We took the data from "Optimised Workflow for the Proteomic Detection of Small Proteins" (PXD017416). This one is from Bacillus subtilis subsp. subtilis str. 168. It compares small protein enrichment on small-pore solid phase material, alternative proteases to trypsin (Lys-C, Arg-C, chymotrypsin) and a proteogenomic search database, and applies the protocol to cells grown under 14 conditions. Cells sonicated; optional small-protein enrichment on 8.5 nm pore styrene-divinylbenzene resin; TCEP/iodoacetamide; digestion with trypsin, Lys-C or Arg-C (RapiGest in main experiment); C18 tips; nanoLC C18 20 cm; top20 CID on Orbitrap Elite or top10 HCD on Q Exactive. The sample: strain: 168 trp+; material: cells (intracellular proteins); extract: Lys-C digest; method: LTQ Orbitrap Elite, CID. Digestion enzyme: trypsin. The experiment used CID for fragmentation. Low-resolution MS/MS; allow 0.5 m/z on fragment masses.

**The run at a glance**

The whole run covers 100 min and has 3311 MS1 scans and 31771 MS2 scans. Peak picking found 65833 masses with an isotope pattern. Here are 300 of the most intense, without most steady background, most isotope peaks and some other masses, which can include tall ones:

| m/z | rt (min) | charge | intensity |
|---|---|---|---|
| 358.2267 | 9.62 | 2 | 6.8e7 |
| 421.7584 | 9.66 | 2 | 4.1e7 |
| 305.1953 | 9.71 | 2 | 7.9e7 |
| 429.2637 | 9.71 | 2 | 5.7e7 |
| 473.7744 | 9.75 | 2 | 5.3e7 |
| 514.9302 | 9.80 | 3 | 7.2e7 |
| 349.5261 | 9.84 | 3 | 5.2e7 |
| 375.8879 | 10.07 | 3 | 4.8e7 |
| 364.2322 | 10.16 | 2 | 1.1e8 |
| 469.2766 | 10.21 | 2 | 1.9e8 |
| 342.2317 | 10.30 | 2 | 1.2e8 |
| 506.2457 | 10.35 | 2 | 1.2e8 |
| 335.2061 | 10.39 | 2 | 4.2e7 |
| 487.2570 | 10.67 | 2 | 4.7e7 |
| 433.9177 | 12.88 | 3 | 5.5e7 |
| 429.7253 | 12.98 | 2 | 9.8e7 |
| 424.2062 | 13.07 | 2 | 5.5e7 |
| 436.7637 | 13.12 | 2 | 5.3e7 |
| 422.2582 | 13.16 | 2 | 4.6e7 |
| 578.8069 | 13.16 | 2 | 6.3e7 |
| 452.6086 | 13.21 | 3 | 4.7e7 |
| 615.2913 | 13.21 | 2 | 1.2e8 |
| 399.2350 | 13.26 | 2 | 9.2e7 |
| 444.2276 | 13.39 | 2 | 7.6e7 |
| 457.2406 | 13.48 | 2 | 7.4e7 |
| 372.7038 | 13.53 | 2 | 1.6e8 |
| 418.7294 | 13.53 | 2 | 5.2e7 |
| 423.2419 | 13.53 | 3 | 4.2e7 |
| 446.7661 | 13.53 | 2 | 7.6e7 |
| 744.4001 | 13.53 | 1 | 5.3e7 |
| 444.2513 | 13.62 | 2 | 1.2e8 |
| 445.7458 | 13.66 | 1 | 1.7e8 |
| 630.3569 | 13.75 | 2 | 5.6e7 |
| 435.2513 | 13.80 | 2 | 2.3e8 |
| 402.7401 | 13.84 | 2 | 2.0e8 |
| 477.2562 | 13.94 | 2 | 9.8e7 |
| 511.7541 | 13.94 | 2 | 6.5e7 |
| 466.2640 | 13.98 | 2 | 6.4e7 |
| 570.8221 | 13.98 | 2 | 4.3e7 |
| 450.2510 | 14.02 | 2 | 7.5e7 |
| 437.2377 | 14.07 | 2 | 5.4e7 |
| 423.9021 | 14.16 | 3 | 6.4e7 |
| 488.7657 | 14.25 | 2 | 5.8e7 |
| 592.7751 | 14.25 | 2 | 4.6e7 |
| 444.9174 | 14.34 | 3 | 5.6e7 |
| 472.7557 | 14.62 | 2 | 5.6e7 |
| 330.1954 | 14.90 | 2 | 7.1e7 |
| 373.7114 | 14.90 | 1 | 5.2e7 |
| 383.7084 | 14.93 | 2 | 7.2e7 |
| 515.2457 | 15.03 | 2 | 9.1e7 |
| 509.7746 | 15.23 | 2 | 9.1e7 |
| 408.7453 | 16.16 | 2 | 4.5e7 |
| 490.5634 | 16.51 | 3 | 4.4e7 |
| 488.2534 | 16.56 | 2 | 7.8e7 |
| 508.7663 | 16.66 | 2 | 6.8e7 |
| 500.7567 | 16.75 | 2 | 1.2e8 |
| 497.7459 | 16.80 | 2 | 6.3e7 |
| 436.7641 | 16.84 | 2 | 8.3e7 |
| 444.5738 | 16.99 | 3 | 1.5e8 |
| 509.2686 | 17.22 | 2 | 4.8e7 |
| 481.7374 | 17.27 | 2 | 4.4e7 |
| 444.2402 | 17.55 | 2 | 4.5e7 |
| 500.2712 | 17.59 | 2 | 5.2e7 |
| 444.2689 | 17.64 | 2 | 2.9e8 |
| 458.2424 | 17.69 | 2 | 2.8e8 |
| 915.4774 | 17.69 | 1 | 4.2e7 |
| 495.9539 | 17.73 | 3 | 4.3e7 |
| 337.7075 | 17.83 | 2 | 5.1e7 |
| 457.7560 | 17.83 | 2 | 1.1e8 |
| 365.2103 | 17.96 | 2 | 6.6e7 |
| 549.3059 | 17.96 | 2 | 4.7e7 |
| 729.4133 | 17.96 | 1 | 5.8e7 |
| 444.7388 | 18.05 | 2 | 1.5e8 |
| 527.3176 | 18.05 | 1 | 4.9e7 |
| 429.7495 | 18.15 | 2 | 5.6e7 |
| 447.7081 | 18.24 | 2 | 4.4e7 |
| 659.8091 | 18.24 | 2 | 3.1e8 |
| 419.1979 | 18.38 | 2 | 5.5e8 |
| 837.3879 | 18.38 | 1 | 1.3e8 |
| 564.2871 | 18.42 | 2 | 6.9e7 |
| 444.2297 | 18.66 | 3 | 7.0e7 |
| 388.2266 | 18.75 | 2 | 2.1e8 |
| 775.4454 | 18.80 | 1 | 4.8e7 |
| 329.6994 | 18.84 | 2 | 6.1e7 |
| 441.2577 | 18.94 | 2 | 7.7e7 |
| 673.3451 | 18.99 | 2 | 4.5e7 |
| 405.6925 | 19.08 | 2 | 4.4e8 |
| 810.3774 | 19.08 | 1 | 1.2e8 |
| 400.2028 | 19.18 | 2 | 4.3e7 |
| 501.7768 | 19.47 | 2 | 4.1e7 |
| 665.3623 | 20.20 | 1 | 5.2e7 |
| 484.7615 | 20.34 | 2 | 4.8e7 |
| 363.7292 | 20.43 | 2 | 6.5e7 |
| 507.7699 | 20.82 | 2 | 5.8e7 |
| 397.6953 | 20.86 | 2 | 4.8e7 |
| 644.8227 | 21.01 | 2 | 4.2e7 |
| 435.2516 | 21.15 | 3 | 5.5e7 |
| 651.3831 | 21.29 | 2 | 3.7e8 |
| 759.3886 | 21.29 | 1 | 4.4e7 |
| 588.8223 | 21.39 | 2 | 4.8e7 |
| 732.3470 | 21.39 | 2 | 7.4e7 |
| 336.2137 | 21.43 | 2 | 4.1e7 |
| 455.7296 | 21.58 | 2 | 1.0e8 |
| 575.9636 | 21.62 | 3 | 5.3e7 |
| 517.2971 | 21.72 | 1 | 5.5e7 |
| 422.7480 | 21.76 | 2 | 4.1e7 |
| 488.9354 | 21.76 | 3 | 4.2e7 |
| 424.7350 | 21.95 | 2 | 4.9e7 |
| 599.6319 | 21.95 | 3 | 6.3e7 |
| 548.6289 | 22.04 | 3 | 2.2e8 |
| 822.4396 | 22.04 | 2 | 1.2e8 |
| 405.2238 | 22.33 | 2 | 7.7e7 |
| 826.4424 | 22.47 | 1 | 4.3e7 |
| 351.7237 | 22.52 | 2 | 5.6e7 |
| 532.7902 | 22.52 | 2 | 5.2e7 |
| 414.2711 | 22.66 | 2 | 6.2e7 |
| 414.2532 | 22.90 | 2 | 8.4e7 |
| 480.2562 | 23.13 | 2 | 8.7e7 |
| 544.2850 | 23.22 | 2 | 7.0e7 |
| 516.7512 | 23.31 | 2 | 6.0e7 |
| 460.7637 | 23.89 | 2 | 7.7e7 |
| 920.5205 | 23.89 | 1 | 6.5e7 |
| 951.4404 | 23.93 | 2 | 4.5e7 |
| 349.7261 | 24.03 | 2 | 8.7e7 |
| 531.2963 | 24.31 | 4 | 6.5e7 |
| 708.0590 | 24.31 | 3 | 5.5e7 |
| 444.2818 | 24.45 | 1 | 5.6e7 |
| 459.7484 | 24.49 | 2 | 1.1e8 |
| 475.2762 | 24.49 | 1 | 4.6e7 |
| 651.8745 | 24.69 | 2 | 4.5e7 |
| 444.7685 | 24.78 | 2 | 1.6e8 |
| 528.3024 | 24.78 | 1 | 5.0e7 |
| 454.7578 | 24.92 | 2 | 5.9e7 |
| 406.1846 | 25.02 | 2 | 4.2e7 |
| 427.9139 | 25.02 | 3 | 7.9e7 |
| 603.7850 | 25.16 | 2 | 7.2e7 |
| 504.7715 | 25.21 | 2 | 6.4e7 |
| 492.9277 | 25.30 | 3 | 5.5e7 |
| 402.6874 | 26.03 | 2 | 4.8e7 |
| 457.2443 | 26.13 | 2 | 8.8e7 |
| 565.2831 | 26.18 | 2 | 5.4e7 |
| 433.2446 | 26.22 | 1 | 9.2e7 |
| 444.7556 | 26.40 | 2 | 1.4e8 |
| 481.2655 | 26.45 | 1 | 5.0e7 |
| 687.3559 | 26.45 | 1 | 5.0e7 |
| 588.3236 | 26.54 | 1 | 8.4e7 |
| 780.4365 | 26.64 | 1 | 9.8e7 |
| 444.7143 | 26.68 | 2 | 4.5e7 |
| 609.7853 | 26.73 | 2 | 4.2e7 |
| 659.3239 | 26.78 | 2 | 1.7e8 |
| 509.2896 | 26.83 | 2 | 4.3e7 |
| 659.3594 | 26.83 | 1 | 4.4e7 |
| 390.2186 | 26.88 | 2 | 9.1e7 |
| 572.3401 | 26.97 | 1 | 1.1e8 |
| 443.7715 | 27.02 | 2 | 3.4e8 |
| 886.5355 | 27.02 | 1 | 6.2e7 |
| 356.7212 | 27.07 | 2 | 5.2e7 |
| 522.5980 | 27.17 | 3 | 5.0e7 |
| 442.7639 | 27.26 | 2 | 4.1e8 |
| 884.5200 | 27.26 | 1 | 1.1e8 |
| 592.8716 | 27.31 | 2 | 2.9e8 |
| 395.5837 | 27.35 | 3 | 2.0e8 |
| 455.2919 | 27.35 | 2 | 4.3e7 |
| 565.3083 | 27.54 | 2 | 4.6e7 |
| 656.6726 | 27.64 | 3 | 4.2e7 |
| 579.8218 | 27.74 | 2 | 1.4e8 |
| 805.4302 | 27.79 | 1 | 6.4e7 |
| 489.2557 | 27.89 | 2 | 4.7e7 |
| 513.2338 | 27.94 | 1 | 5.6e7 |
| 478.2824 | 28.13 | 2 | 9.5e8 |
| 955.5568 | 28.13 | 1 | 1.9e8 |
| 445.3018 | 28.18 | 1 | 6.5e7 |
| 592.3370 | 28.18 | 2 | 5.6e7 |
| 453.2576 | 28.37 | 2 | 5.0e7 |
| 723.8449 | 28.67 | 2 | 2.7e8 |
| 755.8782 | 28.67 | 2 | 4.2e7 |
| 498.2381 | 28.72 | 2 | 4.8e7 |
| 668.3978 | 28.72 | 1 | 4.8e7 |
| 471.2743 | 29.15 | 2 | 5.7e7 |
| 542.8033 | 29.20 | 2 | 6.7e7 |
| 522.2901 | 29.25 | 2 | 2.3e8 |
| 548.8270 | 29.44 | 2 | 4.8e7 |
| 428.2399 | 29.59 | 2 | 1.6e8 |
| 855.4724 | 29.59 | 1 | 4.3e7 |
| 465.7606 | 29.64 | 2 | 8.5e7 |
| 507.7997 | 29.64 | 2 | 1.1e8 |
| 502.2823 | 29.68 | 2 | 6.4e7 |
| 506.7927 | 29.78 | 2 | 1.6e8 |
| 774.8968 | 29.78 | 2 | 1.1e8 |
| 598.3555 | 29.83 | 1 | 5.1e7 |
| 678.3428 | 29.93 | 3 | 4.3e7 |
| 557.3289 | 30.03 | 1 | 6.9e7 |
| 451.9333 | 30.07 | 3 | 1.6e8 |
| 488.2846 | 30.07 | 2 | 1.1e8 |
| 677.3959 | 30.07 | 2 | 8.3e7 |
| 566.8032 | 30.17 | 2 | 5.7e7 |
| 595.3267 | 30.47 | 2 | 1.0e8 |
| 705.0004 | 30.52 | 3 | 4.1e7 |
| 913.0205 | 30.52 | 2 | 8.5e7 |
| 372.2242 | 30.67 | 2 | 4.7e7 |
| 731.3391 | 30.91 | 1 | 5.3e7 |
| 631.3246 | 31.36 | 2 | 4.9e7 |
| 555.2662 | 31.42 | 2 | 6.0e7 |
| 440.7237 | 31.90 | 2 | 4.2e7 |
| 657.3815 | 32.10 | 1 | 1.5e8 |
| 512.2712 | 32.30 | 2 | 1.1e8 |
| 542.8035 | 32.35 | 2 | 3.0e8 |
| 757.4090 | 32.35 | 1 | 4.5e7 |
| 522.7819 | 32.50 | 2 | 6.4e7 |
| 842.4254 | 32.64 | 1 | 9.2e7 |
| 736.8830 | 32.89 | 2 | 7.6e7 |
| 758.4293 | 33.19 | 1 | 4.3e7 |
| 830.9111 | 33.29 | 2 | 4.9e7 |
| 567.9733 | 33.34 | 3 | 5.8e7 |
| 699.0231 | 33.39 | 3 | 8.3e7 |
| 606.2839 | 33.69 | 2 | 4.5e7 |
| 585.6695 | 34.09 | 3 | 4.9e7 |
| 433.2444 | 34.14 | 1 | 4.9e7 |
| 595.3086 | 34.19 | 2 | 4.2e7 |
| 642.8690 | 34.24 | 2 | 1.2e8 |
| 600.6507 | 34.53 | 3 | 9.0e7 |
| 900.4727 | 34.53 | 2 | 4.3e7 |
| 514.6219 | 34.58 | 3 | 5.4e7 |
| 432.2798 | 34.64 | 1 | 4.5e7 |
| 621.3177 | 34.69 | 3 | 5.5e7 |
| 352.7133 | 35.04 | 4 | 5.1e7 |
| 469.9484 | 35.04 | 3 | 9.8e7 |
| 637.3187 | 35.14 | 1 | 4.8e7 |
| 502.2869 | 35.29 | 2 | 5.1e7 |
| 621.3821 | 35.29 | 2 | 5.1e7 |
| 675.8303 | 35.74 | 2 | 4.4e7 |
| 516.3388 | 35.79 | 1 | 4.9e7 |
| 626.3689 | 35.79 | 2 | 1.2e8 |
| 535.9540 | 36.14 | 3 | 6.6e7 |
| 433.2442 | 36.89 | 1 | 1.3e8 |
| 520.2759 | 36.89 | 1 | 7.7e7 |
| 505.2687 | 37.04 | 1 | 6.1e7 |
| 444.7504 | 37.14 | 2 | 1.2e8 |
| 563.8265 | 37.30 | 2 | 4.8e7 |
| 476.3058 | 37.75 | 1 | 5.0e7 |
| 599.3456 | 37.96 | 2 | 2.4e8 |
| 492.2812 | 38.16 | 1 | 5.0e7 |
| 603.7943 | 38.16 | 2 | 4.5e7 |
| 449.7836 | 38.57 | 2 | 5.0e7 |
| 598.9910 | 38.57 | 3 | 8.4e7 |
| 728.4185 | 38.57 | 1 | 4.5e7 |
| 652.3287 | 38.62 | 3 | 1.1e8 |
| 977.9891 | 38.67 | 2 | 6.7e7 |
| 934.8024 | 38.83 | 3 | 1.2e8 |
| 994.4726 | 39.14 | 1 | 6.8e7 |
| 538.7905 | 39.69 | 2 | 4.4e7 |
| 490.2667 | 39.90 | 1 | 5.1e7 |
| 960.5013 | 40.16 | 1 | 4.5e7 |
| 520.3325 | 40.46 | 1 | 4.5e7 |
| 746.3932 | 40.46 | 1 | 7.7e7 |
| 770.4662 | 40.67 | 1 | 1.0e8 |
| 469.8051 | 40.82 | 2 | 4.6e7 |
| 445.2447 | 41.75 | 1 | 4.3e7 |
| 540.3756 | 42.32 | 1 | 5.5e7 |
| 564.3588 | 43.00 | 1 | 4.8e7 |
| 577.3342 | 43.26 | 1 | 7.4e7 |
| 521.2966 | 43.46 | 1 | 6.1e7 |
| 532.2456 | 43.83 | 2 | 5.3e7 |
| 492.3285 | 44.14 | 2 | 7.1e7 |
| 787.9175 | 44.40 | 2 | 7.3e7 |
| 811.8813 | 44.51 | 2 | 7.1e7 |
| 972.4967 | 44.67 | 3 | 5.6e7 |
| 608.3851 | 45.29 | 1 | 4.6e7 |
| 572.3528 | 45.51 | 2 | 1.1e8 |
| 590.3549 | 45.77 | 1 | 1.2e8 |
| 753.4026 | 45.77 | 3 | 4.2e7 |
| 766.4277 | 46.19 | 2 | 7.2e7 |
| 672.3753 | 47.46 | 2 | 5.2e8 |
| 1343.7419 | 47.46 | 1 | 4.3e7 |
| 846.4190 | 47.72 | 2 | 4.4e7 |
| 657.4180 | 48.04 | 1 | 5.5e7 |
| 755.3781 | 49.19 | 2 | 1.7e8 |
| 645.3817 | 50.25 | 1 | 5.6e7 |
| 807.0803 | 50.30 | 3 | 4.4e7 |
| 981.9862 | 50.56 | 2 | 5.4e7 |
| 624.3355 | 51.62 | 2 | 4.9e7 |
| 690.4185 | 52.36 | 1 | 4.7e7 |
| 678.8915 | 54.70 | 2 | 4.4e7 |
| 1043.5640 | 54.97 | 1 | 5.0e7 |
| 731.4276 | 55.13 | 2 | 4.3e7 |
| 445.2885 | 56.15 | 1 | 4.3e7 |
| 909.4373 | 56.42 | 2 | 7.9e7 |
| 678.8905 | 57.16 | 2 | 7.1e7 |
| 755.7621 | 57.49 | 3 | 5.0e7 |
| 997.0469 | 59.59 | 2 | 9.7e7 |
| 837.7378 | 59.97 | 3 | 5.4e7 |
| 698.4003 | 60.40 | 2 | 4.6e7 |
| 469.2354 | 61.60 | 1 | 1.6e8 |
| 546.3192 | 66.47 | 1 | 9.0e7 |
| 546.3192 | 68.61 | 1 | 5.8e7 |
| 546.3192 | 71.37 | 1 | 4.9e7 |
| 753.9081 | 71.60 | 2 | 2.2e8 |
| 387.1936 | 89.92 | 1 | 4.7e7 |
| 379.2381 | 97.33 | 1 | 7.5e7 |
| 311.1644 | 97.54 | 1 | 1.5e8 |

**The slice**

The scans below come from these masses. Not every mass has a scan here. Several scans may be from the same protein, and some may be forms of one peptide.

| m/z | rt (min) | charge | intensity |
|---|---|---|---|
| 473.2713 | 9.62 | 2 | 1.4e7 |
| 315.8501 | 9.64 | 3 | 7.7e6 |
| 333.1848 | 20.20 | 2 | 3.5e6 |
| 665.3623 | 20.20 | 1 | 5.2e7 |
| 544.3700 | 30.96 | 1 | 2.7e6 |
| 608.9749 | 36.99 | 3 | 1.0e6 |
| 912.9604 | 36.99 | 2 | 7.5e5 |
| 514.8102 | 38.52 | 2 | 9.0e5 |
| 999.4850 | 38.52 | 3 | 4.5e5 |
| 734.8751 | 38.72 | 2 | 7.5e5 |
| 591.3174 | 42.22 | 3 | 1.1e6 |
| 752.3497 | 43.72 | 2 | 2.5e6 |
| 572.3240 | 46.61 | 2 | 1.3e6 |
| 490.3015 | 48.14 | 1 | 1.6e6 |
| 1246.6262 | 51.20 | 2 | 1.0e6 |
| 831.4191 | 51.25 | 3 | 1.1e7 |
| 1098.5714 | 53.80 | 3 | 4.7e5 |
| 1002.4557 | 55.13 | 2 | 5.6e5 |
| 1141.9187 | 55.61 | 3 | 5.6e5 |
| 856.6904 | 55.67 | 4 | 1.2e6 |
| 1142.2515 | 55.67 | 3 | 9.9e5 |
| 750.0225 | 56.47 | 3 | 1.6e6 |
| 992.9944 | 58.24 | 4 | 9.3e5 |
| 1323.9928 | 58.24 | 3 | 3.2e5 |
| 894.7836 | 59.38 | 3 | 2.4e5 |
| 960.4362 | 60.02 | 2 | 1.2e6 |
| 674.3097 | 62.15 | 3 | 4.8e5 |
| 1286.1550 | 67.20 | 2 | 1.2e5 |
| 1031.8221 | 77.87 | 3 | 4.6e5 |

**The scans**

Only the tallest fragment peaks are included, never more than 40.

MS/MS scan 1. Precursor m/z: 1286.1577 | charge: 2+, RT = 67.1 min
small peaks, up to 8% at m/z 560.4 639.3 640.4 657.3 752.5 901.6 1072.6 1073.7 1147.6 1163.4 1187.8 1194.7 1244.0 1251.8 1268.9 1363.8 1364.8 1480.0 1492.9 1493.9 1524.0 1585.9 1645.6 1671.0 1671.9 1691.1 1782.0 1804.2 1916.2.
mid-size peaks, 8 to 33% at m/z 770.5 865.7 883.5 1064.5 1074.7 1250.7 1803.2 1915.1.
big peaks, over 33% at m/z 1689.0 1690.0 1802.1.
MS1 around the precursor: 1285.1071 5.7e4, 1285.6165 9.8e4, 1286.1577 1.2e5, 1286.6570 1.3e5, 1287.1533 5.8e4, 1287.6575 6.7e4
First choice: TADQAGLIIPVEISVYEDRSFTF
Posterior probability: 0.90
From: Large ribosomal subunit protein uL11 (rplK, Q06796)
Peak identities: 752.5 [b8-H2O], 770.5 [b8], 865.7 [b9-H2O], 883.5 [b9], 1064.5 [y8], 1163.4 [y9], 1250.7 [y10], 1251.8 [y10 iso1], 1363.8 [y11], 1364.8 [y11 iso1], 1480.0 [a15], 1492.9 [y12], 1493.9 [y12 iso1], 1671.0 [b16], 1689.0 [y14], 1690.0 [y14 iso1], 1782.0 [b17-H2O], 1802.1 [y15], 1803.2 [y15 iso1], 1915.1 [y16 or b18]

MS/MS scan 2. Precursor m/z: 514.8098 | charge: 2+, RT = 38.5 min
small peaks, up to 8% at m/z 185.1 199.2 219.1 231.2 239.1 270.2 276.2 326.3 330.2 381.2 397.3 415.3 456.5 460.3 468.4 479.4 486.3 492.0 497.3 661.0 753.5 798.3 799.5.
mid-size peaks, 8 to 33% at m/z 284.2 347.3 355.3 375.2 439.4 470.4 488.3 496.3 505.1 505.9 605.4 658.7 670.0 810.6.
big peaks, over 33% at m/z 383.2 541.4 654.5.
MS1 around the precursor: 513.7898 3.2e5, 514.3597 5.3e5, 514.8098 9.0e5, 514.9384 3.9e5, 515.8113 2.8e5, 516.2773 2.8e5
First choice: AFGVLPPISK
Posterior probability: 0.99
From: Phosphoenolpyruvate carboxykinase (ATP) (pckA, P54418)
Peak identities: 219.1 [b2], 276.2 [b3], 330.2 [y3-NH3], 347.3 [y3], 375.2 [b4], 460.3 [a5], 470.4 [y9-H2O(2+) or b5-H2O], 479.4 [y9(2+)], 488.3 [b5], 541.4 [y5], 654.5 [y6], 753.5 [y7], 810.6 [y8]

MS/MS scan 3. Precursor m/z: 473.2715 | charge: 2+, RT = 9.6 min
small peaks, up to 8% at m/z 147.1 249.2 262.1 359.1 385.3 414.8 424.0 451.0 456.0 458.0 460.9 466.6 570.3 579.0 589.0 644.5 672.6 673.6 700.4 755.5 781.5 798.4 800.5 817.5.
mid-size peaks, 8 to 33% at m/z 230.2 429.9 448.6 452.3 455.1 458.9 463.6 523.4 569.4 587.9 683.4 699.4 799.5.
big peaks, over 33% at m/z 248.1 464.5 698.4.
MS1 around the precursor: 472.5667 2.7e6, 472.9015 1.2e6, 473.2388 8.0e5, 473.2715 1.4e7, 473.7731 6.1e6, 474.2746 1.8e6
First choice: VREIAETK
Posterior probability: 0.99
From: Large ribosomal subunit protein uL11 (rplK, Q06796)
Peak identities: 147.1 [y1], 230.2 [y2-H2O], 248.1 [y2], 359.1 [y3-H2O], 385.3 [b3], 464.5 [precursor-H2O(2+)], 569.4 [b5], 570.3 [b5 iso1], 698.4 [b6], 699.4 [b6 iso1], 781.5 [b7-H2O], 799.5 [b7], 800.5 [b7 iso1]

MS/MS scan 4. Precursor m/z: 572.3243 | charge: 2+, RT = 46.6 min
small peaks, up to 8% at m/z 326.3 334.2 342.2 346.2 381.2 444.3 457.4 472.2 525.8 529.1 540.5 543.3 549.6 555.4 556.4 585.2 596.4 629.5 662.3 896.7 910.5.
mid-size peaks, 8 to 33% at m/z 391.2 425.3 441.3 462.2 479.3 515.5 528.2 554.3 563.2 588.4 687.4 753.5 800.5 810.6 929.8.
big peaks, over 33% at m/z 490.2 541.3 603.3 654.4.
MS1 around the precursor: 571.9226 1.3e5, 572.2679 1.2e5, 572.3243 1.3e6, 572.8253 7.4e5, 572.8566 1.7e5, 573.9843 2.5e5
Against scan 2, this peptide measures about 115.03 Da heavier. Shared peaks include scan 2's y5, y6, y7, y8 and y9(2+). Moved by the same mass: that scan's b2 to 334.2 (b3 here), b3 to 391.2 (b4 here), b4 to 490.2 (b5 here), b5 to 603.3 (b6 here).
First choice: DAFGVLPPISK
Posterior probability: 0.99
From: Phosphoenolpyruvate carboxykinase (ATP) (pckA, P54418)
Peak identities: 334.2 [b3], 391.2 [b4], 444.3 [y4], 462.2 [a5], 472.2 [b5-H2O], 479.3 [y9(2+)], 490.2 [b5], 541.3 [y5], 563.2 [precursor-H2O(2+)], 585.2 [b6-H2O], 603.3 [b6], 654.4 [y6], 753.5 [y7], 810.6 [y8], 910.5 [b9]

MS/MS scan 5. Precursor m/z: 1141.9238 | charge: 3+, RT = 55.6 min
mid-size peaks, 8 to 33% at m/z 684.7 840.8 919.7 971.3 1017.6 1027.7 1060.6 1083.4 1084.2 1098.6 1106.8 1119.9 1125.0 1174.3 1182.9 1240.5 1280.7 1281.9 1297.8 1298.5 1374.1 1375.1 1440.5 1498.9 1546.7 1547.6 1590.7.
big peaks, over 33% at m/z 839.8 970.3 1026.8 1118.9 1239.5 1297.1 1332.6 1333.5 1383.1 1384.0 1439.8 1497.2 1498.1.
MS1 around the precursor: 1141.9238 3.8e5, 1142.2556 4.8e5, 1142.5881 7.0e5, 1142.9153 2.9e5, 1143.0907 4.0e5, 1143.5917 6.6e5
First choice: MNSVDLTADLQALLTC(cam)PNVRHNLSAAQLTEK
Posterior probability: 0.90
From: Phosphoenolpyruvate carboxykinase (ATP) (pckA, P54418)
Peak identities: 684.7 [y12(2+) or y18(3+)], 839.8 [y15(2+)], 919.7 [y16(2+)], 970.3 [y17(2+)], 1017.6 [y18-H2O(2+)], 1026.8 [y18(2+)], 1060.6 [b10], 1083.4 [y19(2+)], 1118.9 [y20(2+)], 1182.9 [y21(2+)], 1239.5 [y22(2+)], 1297.1 [y23(2+)], 1332.6 [b24(2+) or y24(2+)], 1383.1 [y25(2+)], 1497.2 [y27(2+)], 1546.7 [y28(2+)]

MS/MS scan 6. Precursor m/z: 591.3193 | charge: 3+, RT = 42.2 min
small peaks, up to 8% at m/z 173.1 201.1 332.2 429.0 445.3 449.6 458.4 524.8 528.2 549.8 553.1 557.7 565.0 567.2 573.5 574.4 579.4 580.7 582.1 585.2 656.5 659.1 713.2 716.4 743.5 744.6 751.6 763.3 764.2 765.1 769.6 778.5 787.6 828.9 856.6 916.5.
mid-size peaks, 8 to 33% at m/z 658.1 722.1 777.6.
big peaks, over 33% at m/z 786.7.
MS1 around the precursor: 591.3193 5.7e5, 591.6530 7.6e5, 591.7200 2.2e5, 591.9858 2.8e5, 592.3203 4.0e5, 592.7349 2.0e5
First choice: TVEQPFTILSAPH(cam)FK
Posterior probability: 0.65
Close rivals: other - 0.35
From: Phosphoenolpyruvate carboxykinase (ATP) (pckA, P54418), if the peptide is right
Peak identities: 173.1 [a2], 201.1 [b2], 429.0 [y7(2+)], 458.4 [b4], 524.8 [y13(3+)], 549.8 [b10-H2O(2+)], 658.1 [y11(2+)], 722.1 [y12(2+)], 743.5 [y6], 744.6 [y6 iso1], 777.6 [y13-H2O(2+)], 786.7 [y13(2+)], 856.6 [y7], 916.5 [b8]

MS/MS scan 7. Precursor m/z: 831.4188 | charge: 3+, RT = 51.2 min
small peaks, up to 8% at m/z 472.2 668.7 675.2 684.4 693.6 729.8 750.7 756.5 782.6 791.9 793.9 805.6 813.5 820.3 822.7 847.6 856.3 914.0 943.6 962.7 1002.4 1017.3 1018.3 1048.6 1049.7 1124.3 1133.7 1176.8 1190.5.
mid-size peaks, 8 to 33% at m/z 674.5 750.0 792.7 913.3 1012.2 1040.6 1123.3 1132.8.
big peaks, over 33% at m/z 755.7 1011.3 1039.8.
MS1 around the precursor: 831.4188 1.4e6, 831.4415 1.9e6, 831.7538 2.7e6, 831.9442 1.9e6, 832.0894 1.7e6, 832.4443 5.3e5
First choice: IDWGPVNQPISEEAFERLYTK
Posterior probability: 0.90
From: Phosphoenolpyruvate carboxykinase (ATP) (pckA, P54418)
Peak identities: 472.2 [b4], 674.5 [y17(3+)], 755.7 [y19(3+)], 782.6 [b7], 791.9 [y13(2+)], 913.3 [y15(2+)], 962.7 [y16(2+)], 1011.3 [y17(2+)], 1039.8 [y18(2+)], 1123.3 [b19(2+)], 1132.8 [y19(2+)]

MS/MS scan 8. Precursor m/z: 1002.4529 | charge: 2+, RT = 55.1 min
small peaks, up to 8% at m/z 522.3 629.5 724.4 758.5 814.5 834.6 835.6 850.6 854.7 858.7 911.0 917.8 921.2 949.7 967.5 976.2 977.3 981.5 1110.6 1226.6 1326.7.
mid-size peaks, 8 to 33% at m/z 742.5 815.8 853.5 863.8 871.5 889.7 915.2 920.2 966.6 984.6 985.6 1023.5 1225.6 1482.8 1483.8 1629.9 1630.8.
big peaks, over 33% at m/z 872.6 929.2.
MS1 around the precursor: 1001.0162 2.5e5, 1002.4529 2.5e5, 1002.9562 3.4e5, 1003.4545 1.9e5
First choice: LIGDDEHGWSDTGVFNIE
Posterior probability: 0.99
From: Phosphoenolpyruvate carboxykinase (ATP) (pckA, P54418)
Peak identities: 522.3 [y4], 815.8 [b15(2+)], 872.6 [b16(2+)], 889.7 [y16(2+)], 920.2 [b17-H2O(2+)], 929.2 [b17(2+)], 981.5 [y9], 1023.5 [b9], 1110.6 [b10], 1225.6 [b11], 1226.6 [b11 iso1], 1326.7 [b12], 1482.8 [b14], 1483.8 [b14 iso1], 1629.9 [b15], 1630.8 [b15 iso1]

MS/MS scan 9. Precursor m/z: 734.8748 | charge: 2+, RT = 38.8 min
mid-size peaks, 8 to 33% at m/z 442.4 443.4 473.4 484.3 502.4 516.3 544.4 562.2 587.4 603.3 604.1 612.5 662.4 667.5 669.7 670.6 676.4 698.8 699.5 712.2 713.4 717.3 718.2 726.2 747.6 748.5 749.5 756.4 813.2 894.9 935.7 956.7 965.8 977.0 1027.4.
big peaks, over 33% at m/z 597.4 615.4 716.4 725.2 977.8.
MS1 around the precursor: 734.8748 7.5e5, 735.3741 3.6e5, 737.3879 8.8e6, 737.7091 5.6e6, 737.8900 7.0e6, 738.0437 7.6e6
First choice: FAHTDAIAQ(deam)AGGPLV
Posterior probability: 0.45
Close rivals: other - 0.55
From: Phosphoenolpyruvate carboxykinase (ATP) (pckA, P54418), if the peptide is right
Peak identities: 442.4 [y5], 615.4 [a6], 713.4 [y8], 756.4 [b7], 1027.4 [b10]

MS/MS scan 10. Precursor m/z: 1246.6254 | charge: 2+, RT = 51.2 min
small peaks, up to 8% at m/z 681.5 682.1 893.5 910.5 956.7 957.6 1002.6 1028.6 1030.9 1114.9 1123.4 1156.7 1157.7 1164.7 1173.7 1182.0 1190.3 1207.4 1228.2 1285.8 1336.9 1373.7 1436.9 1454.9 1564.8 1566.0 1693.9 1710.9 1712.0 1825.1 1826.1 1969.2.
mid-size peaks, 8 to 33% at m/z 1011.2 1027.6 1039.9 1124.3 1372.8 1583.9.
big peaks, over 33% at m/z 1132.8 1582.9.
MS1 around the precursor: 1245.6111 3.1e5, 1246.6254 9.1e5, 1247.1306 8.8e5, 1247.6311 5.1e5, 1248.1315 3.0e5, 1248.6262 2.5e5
Same neutral mass as scan 7, in a different charge state and at about the same time. The peaks in common include that scan's y17(2+), y18(2+) and y19(2+).
First choice: IDWGPVNQPISEEAFERLYTK
Posterior probability: 0.99
From: Phosphoenolpyruvate carboxykinase (ATP) (pckA, P54418)
Peak identities: 893.5 [b8-NH3], 910.5 [b8], 956.7 [y7], 957.6 [y7 iso1], 1011.2 [y17(2+)], 1027.6 [y8], 1028.6 [y8 iso1], 1039.9 [y18(2+)], 1132.8 [y19(2+)], 1156.7 [y9], 1157.7 [y9 iso1], 1173.7 [b20(2+)], 1190.3 [y20(2+)], 1285.8 [y10], 1336.9 [b12], 1372.8 [y11], 1373.7 [y11 iso1], 1564.8 [y13-H2O], 1566.0 [y13-H2O iso1], 1582.9 [y13], 1583.9 [y13 iso1], 1693.9 [y14-NH3], 1710.9 [y14], 1712.0 [y14 iso1], 1825.1 [y15], 1826.1 [y15 iso1], 1969.2 [b17]

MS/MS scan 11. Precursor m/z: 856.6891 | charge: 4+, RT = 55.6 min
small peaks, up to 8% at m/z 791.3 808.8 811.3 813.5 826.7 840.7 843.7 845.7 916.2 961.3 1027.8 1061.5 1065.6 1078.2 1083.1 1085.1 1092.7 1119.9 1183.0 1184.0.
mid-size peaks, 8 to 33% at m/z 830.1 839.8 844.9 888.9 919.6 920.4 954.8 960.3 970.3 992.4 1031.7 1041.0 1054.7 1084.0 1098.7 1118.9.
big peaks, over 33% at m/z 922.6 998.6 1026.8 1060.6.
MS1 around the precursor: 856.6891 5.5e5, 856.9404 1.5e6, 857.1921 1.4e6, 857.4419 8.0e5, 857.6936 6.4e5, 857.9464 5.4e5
The same neutral mass as scan 5, in a different charge state and at about the same time. The peaks in common include scan 5's y15(2+), y16(2+), y18(2+), y19(2+) and y20(2+).
First choice: MNSVDLTADLQALLTC(cam)PNVRHNLSAAQLTEK
Posterior probability: 0.99
From: Phosphoenolpyruvate carboxykinase (ATP) (pckA, P54418)
Peak identities: 839.8 [y15(2+)], 888.9 [y24(3+) or b24(3+)], 919.6 [y16(2+)], 922.6 [b17(2+)], 960.3 [y9], 961.3 [y9 iso1], 970.3 [y17(2+) or b18-H2O(2+)], 998.6 [y27(3+)], 1026.8 [y18(2+)], 1060.6 [b10 or y29(3+)], 1083.1 [y19(2+)], 1118.9 [y20(2+)]

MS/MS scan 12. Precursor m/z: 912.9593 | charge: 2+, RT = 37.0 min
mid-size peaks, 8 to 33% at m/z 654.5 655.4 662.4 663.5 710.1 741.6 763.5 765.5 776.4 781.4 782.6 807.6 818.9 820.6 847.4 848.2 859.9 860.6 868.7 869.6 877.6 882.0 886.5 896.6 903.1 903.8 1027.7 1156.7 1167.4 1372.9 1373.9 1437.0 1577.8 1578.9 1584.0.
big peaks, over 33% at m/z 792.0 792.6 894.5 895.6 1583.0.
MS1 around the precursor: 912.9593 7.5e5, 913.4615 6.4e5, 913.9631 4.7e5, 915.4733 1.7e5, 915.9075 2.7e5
Compared with scan 10, this peptide measures about 667.33 Da lighter. The peaks in common include scan 10's y8, y9, y11 and y13.
First choice: NQPISEEAFERLYTK
Posterior probability: 0.90
From: Phosphoenolpyruvate carboxykinase (ATP) (pckA, P54418)
Peak identities: 781.4 [b7-NH3], 792.0 [y13(2+)], 869.6 [b8], 1027.7 [y8], 1156.7 [y9], 1372.9 [y11], 1373.9 [y11 iso1], 1577.8 [b13], 1578.9 [b13 iso1], 1583.0 [y13], 1584.0 [y13 iso1]

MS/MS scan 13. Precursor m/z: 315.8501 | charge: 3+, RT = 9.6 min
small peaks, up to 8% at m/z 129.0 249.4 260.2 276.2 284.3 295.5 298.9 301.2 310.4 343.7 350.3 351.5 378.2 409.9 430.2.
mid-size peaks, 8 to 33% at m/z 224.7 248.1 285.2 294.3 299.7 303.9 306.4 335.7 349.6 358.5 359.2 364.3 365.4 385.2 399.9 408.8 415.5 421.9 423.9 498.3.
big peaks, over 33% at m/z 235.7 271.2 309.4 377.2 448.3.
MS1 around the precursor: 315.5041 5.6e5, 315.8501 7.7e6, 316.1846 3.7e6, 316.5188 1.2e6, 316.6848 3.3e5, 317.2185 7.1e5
First choice: VREIAETK
Posterior probability: 0.99
From: Large ribosomal subunit protein uL11 (rplK, Q06796)
Peak identities: 224.7 [y4(2+)], 248.1 [y2], 285.2 [b5(2+)], 359.2 [y3-H2O], 377.2 [y3], 378.2 [y3 iso1], 385.2 [b3], 423.9 [y7(2+)], 448.3 [y4], 498.3 [b4]

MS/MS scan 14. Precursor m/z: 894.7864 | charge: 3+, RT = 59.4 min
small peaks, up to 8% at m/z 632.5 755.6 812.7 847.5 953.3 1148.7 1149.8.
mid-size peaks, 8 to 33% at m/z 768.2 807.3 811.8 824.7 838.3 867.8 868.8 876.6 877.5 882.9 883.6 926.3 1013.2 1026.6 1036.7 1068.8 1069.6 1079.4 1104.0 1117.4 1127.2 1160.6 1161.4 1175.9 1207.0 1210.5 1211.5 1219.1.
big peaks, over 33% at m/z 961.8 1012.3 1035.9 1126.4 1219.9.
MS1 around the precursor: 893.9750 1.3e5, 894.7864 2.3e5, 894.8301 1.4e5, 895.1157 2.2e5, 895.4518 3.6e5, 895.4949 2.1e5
Relative to scan 5, this peptide measures about 741.41 Da lighter. Shifted by that mass, divided by the ion's charge: scan 5's y21(2+) to 811.8 (y14(2+) here), y22(2+) to 868.8 (y15(2+) here), y23(2+) to 926.3 (y16(2+) here), y25(2+) to 1012.3 (y18(2+) here), y27(2+) to 1126.4 (y20(2+) here).
First choice: MNSVDLTADLQALLTC(cam)PNVRHNLS
Posterior probability: 0.90
From: Phosphoenolpyruvate carboxykinase (ATP) (pckA, P54418)
Peak identities: 811.8 [y14(2+)], 868.8 [y15(2+)], 926.3 [y16(2+)], 961.8 [y17(2+)], 1012.3 [y18(2+)], 1068.8 [y19(2+)], 1079.4 [y9-NH3], 1126.4 [y20(2+)], 1160.6 [a11], 1175.9 [y21(2+) or b21(2+)], 1219.1 [y22(2+)]

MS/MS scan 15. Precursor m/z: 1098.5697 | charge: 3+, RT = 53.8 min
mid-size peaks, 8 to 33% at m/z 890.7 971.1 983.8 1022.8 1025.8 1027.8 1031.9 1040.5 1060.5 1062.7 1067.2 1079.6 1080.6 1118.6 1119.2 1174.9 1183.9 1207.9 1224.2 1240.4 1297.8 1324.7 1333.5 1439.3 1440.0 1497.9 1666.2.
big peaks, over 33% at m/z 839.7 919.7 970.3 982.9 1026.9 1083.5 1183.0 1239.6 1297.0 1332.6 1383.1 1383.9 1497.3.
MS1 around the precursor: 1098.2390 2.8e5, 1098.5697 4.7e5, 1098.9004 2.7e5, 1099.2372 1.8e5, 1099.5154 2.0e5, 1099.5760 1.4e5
First choice: NSVDLTADLQALLTC(cam)PNVRHN(deam)LSAAQLTEK
Posterior probability: 0.45
Close rivals: NSVDLTADLQALLTC(cam)PN(deam)VRHNLSAAQLTEK - 0.35; other - 0.20
From: Phosphoenolpyruvate carboxykinase (ATP) (pckA, P54418)
Peak identities, assuming the first: 839.7 [y15(2+) or b23-H2O(3+)], 919.7 [y16(2+)], 970.3 [y17(2+)], 1026.9 [y18(2+)], 1031.9 [y28(3+)], 1040.5 [b10-NH3], 1083.5 [y19(2+)], 1119.2 [y20(2+)], 1183.0 [y21(2+)], 1224.2 [b22(2+)], 1239.6 [y22(2+)], 1297.0 [y23(2+)], 1332.6 [y24(2+)], 1383.1 [y25(2+)], 1440.0 [y26(2+)], 1497.3 [y27(2+)]

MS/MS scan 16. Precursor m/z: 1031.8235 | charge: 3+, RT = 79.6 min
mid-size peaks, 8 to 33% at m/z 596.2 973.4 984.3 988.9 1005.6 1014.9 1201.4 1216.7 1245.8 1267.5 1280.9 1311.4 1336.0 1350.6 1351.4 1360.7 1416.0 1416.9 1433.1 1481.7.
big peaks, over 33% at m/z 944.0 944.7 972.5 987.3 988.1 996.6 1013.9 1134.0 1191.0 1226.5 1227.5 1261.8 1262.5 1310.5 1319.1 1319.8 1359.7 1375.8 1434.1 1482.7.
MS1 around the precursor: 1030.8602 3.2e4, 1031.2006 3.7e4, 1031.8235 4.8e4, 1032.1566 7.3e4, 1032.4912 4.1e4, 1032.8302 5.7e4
First choice: no confident match

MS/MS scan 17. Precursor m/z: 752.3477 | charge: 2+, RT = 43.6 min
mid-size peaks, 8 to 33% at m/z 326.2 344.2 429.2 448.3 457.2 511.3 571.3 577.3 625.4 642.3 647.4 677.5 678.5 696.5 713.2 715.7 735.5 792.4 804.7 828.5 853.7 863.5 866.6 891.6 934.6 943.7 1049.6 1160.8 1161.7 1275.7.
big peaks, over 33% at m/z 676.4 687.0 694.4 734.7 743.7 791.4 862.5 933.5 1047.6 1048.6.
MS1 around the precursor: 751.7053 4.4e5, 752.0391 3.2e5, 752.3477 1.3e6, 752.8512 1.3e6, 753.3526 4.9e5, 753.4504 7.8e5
First choice: MPDLNAADVEAAMR
Posterior probability: 0.99
From: Large ribosomal subunit protein uL11 (rplK, Q06796)
Peak identities: 326.2 [b3-H2O], 344.2 [b3], 429.2 [a4], 448.3 [y4], 457.2 [b4], 571.3 [b5], 577.3 [y5], 625.4 [b6-NH3], 642.3 [b6], 676.4 [y6], 677.5 [y6 iso1], 687.0 [y13(2+)], 696.5 [b7-NH3], 743.7 [precursor-H2O(2+)], 791.4 [y7], 792.4 [y7 iso1], 828.5 [b8], 862.5 [y8], 863.5 [y8 iso1], 933.5 [y9], 934.6 [y9 iso1], 1047.6 [y10], 1048.6 [y10 iso1], 1160.8 [y11], 1161.7 [y11 iso1], 1275.7 [y12]

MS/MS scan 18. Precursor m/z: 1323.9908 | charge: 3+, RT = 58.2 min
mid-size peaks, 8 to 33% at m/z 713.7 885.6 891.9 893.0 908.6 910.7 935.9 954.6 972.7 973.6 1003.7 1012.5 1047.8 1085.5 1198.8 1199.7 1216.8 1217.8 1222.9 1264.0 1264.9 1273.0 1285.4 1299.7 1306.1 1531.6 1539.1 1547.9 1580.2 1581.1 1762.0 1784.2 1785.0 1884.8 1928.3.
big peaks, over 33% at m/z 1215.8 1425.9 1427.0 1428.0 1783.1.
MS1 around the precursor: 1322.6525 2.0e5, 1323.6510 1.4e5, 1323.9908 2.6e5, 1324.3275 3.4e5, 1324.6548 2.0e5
First choice: LAGTERGVTSPETTFSTC(cam)FGSPFLPLPAHVYAEMLGK at M+1
Posterior probability: 0.90
From: Phosphoenolpyruvate carboxykinase (ATP) (pckA, P54418)
Peak identities: 713.7 [y13(2+)], 885.6 [b9], 910.7 [y8], 935.9 [y17(2+)], 954.6 [b10-H2O], 972.7 [b10], 973.6 [b10 iso1], 1047.8 [y9], 1198.8 [b12], 1199.7 [b12 iso1], 1215.8 [y11], 1216.8 [y11 iso1], 1264.0 [b24-H2O(2+)], 1273.0 [b24(2+)], 1285.4 [y23(2+)], 1299.7 [b13], 1425.9 [y13], 1427.0 [y13 iso1], 1539.1 [y14], 1547.9 [b15], 1580.2 [b30(2+)], 1783.1 [y16], 1784.2 [y16 iso1]

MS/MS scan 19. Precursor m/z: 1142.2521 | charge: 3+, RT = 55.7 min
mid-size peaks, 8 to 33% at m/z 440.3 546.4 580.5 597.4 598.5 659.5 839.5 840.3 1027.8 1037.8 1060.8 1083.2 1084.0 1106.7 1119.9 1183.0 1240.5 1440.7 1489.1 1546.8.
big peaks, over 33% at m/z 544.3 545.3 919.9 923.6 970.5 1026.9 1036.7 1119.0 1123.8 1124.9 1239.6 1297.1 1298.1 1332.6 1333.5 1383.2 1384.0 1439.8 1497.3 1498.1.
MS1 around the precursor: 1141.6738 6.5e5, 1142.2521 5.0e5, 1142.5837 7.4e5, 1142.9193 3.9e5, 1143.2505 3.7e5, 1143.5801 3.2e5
Relative to scan 5, the neutral mass is about 0.98 Da heavier. Shared peaks include scan 5's y18(2+), y20(2+), y21(2+), y22(2+), y23(2+), y25(2+), y27(2+) and y28(2+).
First choice: MNSVDLTADLQALLTC(cam)PNVRHN(deam)LSAAQLTEK
Posterior probability: 0.50
Close rivals: MNSVDLTADLQALLTC(cam)PN(deam)VRHNLSAAQLTEK - 0.30; MNSVDLTADLQALLTC(cam)PNVRHNLSAAQ(deam)LTEK - 0.05
From: Phosphoenolpyruvate carboxykinase (ATP) (pckA, P54418)
Peak identities, assuming the first: 840.3 [y15(2+)], 919.9 [y16(2+)], 970.5 [y17(2+)], 1026.9 [y18(2+)], 1060.8 [y29(3+) or b10], 1084.0 [y19(2+)], 1119.0 [y20(2+)], 1183.0 [y21(2+)], 1239.6 [y22(2+)], 1297.1 [y23(2+)], 1332.6 [y24(2+)], 1383.2 [y25(2+)], 1439.8 [y26(2+)], 1497.3 [y27(2+)], 1546.8 [y28(2+)]

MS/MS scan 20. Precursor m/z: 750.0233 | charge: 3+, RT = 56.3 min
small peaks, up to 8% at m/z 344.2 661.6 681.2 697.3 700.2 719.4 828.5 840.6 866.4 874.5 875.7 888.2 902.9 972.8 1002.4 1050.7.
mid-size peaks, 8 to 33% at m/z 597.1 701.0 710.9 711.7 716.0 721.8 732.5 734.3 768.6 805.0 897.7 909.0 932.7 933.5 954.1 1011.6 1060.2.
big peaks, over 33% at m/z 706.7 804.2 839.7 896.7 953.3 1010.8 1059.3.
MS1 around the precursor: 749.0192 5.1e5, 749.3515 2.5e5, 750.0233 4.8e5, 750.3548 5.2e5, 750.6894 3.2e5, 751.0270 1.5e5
Against scan 17, the neutral mass is about 744.37 Da heavier. Shared peaks include scan 17's b3 and b8. Shifted by that mass, divided by the ion's charge: scan 17's y13(2+) to 1059.3 (y20(2+) here).
First choice: MPDLNAADVEAAMRMVEGTAR
Posterior probability: 0.99
From: Large ribosomal subunit protein uL11 (rplK, Q06796)
Peak identities: 344.2 [b3], 597.1 [y11(2+)], 661.6 [y12(2+)], 706.7 [y20(3+)], 710.9 [y13(2+)], 734.3 [b14-H2O(2+)], 768.6 [y14(2+)], 804.2 [y15(2+)], 828.5 [b8], 839.7 [y16(2+)], 896.7 [y17(2+)], 953.3 [y18(2+)], 1010.8 [y19(2+)], 1059.3 [y20(2+)]

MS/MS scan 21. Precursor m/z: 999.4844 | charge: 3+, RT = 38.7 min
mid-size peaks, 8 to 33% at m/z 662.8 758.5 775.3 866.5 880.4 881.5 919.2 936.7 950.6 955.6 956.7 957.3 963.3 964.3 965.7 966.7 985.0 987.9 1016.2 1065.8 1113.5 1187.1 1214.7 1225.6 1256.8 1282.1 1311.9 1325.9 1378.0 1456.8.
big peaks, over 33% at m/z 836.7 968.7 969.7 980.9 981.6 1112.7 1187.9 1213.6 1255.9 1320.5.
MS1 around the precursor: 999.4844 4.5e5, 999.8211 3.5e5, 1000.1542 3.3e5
First choice: KIDEHGADVFLVNTGWTGGGYGTGERMK at M+1
Posterior probability: 0.85
Close rivals: other - 0.15
From: Phosphoenolpyruvate carboxykinase (ATP) (pckA, P54418)
Peak identities: 836.7 [y16(2+)], 866.5 [b8], 919.2 [y26(3+)], 956.7 [y27(3+)], 965.7 [b9], 1016.2 [y19(2+)], 1065.8 [y20(2+)], 1112.7 [y11 or b10], 1187.1 [y23(2+)], 1213.6 [y12], 1214.7 [y12 iso1], 1225.6 [b11], 1255.9 [y24(2+)], 1320.5 [y25(2+)], 1378.0 [y26(2+)], 1456.8 [y14]

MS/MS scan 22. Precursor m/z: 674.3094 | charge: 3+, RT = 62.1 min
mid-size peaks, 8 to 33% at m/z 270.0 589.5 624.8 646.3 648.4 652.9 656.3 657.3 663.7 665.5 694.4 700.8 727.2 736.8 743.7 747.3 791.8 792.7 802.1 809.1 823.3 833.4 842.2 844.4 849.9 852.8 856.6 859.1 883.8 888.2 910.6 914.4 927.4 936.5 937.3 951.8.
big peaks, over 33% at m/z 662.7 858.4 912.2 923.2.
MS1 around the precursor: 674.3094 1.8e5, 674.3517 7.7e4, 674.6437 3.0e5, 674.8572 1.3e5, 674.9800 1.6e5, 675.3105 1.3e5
First choice: MPDLNAADVEAAMRMVEGT
Posterior probability: 0.80
Close rivals: other - 0.20
From: Large ribosomal subunit protein uL11 (rplK, Q06796), if the peptide is right
Peak identities: 656.3 [b13-H2O(2+)], 665.5 [b13(2+)], 743.7 [b14(2+)], 809.1 [b15(2+)], 823.3 [y7], 858.4 [b16(2+)], 923.2 [b17(2+)], 927.4 [b9], 951.8 [b18(2+)]

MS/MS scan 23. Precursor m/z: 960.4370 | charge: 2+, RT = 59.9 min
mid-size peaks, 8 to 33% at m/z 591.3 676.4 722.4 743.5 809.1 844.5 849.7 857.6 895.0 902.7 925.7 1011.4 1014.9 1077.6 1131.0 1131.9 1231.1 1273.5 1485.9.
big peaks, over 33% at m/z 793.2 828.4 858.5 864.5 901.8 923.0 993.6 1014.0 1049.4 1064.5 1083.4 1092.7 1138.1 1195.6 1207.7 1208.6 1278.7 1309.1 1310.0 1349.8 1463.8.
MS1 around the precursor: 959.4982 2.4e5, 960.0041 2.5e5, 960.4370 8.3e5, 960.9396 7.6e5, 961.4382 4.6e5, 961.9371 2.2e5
Compared with scan 17, the neutral mass is about 416.18 Da heavier. The peaks in common include that scan's b8. Shifted by that mass: scan 17's y4 to 864.5 (y8 here), y5 to 993.6 (y9 here), y6 to 1092.7 (y10 here), y7 to 1207.7 (y11 here), y8 to 1278.7 (y12 here).
First choice: MPDLNAADVEAAMRMVEG
Posterior probability: 0.99
From: Large ribosomal subunit protein uL11 (rplK, Q06796)
Peak identities: 591.3 [y5], 722.4 [y6], 743.5 [b14(2+)], 809.1 [b15(2+)], 828.4 [b8], 849.7 [b16-H2O(2+)], 858.5 [b16(2+)], 864.5 [y8], 895.0 [y17(2+)], 993.6 [y9], 1092.7 [y10], 1207.7 [y11], 1208.6 [y11 iso1], 1278.7 [y12], 1349.8 [y13], 1463.8 [y14], 1485.9 [b14]

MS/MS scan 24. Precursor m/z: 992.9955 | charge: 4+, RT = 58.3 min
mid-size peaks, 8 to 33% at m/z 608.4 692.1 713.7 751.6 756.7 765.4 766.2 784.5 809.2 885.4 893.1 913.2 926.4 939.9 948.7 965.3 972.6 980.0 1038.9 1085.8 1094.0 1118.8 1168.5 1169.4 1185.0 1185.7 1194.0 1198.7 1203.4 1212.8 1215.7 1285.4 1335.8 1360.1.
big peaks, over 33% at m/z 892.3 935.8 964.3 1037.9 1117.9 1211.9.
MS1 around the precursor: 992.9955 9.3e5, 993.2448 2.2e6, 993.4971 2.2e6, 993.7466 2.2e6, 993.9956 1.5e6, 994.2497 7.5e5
First choice: LAGTERGVTSPETTFSTC(cam)FGSPFLPLPAHVYAEMLGK
Posterior probability: 0.90
From: Phosphoenolpyruvate carboxykinase (ATP) (pckA, P54418)
Peak identities: 608.4 [y11(2+)], 784.5 [b8], 885.4 [b9], 892.3 [y16(2+)], 935.8 [y17(2+)], 948.7 [b18(2+)], 964.3 [y18(2+)], 972.6 [b10], 1037.9 [y19(2+)], 1094.0 [b21(2+)], 1117.9 [y20(2+)], 1168.5 [y21(2+)], 1198.7 [b12], 1211.9 [y22(2+)], 1215.7 [y11], 1285.4 [y23(2+)], 1335.8 [y24(2+)]

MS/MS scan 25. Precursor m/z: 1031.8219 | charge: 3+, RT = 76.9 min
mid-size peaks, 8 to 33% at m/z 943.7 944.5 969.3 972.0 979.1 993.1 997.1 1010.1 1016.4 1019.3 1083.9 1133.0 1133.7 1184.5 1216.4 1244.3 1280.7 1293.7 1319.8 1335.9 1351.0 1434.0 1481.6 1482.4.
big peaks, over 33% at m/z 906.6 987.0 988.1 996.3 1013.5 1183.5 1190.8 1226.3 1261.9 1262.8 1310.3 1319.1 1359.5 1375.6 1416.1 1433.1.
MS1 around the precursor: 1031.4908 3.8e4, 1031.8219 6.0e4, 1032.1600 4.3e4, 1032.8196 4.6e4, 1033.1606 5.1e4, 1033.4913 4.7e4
First choice: MPDLN(deam)AADVEAAMRMVEGTARSMGIVIED
Posterior probability: 0.40
Close rivals: other - 0.60
From: Large ribosomal subunit protein uL11 (rplK, Q06796), if the peptide is right
Peak identities: 1010.1 [y19-H2O(2+)], 1019.3 [y19(2+) or y9], 1083.9 [y20(2+)], 1133.0 [y21(2+)], 1190.8 [y22(2+)], 1226.3 [y23(2+)], 1261.9 [y24(2+)], 1310.3 [b25(2+)], 1319.1 [y25(2+)], 1359.5 [b26(2+)], 1375.6 [y26(2+)], 1416.1 [b27(2+)], 1433.1 [y27(2+)], 1481.6 [y28(2+)]

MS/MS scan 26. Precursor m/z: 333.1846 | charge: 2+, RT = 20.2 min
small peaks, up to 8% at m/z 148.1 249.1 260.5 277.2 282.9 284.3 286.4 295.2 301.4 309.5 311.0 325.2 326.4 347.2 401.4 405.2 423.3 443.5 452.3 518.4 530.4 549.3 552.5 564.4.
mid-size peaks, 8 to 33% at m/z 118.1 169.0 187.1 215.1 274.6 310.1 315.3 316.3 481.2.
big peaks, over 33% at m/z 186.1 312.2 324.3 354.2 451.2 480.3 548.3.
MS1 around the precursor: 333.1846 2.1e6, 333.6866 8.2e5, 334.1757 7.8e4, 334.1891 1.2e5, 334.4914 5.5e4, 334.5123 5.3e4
First choice: ANPAPPV
Posterior probability: 0.98
From: Large ribosomal subunit protein uL11 (rplK, Q06796)
Peak identities: 118.1 [y1], 169.0 [b2-NH3], 186.1 [b2], 215.1 [y2], 312.2 [y3], 324.3 [precursor-H2O(2+)], 354.2 [b4], 451.2 [b5], 452.3 [b5 iso1], 480.3 [y5], 481.2 [y5 iso1], 530.4 [b6-H2O], 548.3 [b6], 549.3 [b6 iso1]

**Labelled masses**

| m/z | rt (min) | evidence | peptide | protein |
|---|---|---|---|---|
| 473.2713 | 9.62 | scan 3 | VREIAETK | rplK |
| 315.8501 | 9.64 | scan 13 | VREIAETK | rplK |
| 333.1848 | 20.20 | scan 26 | ANPAPPV | rplK |
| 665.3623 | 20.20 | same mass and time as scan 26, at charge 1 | ANPAPPV | rplK |
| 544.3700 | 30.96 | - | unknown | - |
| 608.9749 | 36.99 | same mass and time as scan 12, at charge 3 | NQPISEEAFERLYTK | pckA |
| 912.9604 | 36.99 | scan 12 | NQPISEEAFERLYTK | pckA |
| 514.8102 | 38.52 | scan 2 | AFGVLPPISK | pckA |
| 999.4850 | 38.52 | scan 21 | KIDEHGADVFLVNTGWTGGGYGTGERMK at M+1 | pckA |
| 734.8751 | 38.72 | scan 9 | FAHTDAIAQ(deam)AGGPLV (only a guess) | pckA, if the peptide is right |
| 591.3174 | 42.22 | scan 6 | TVEQPFTILSAPH(cam)FK (uncertain) | pckA, if the peptide is right |
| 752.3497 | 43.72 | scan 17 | MPDLNAADVEAAMR | rplK |
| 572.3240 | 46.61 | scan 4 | DAFGVLPPISK | pckA |
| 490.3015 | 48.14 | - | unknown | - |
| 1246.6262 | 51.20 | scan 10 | IDWGPVNQPISEEAFERLYTK | pckA |
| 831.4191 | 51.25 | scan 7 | IDWGPVNQPISEEAFERLYTK | pckA |
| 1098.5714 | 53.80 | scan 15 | NSVDLTADLQALLTC(cam)PNVRHN(deam)LSAAQLTEK (uncertain) | pckA |
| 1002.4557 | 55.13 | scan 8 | LIGDDEHGWSDTGVFNIE | pckA |
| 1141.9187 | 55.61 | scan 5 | MNSVDLTADLQALLTC(cam)PNVRHNLSAAQLTEK | pckA |
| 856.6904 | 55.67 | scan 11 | MNSVDLTADLQALLTC(cam)PNVRHNLSAAQLTEK | pckA |
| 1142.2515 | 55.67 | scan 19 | MNSVDLTADLQALLTC(cam)PNVRHN(deam)LSAAQLTEK (uncertain) | pckA |
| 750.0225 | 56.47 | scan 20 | MPDLNAADVEAAMRMVEGTAR | rplK |
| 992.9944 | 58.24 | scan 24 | LAGTERGVTSPETTFSTC(cam)FGSPFLPLPAHVYAEMLGK | pckA |
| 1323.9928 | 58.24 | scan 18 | LAGTERGVTSPETTFSTC(cam)FGSPFLPLPAHVYAEMLGK at M+1 | pckA |
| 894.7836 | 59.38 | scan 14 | MNSVDLTADLQALLTC(cam)PNVRHNLS | pckA |
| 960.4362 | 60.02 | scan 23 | MPDLNAADVEAAMRMVEG | rplK |
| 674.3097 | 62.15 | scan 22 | MPDLNAADVEAAMRMVEGT (uncertain) | rplK, if the peptide is right |
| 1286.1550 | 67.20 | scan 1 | TADQAGLIIPVEISVYEDRSFTF | rplK |
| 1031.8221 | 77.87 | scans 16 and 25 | MPDLN(deam)AADVEAAMRMVEGTARSMGIVIED (only a guess) | rplK, if the peptide is right |

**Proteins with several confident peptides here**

- Scans 1, 3, 13, 17, 20, 23 and 26: 6 peptides of Large ribosomal subunit protein uL11 (rplK, Q06796). These scans cover residues 18-24, 46-68 and 105-133 of its 141 residues. Scans 22 and 25 may belong here too.
- Scans 2, 4, 5, 7, 8, 10, 11, 12, 14, 15, 18, 19, 21 and 24: 10 peptides of Phosphoenolpyruvate carboxykinase (ATP) (pckA, P54418). These scans cover residues 1-31, 73-93, 250-267, 348-358 and 376-440 of its 527 residues. Scans 6 and 9 may belong here too.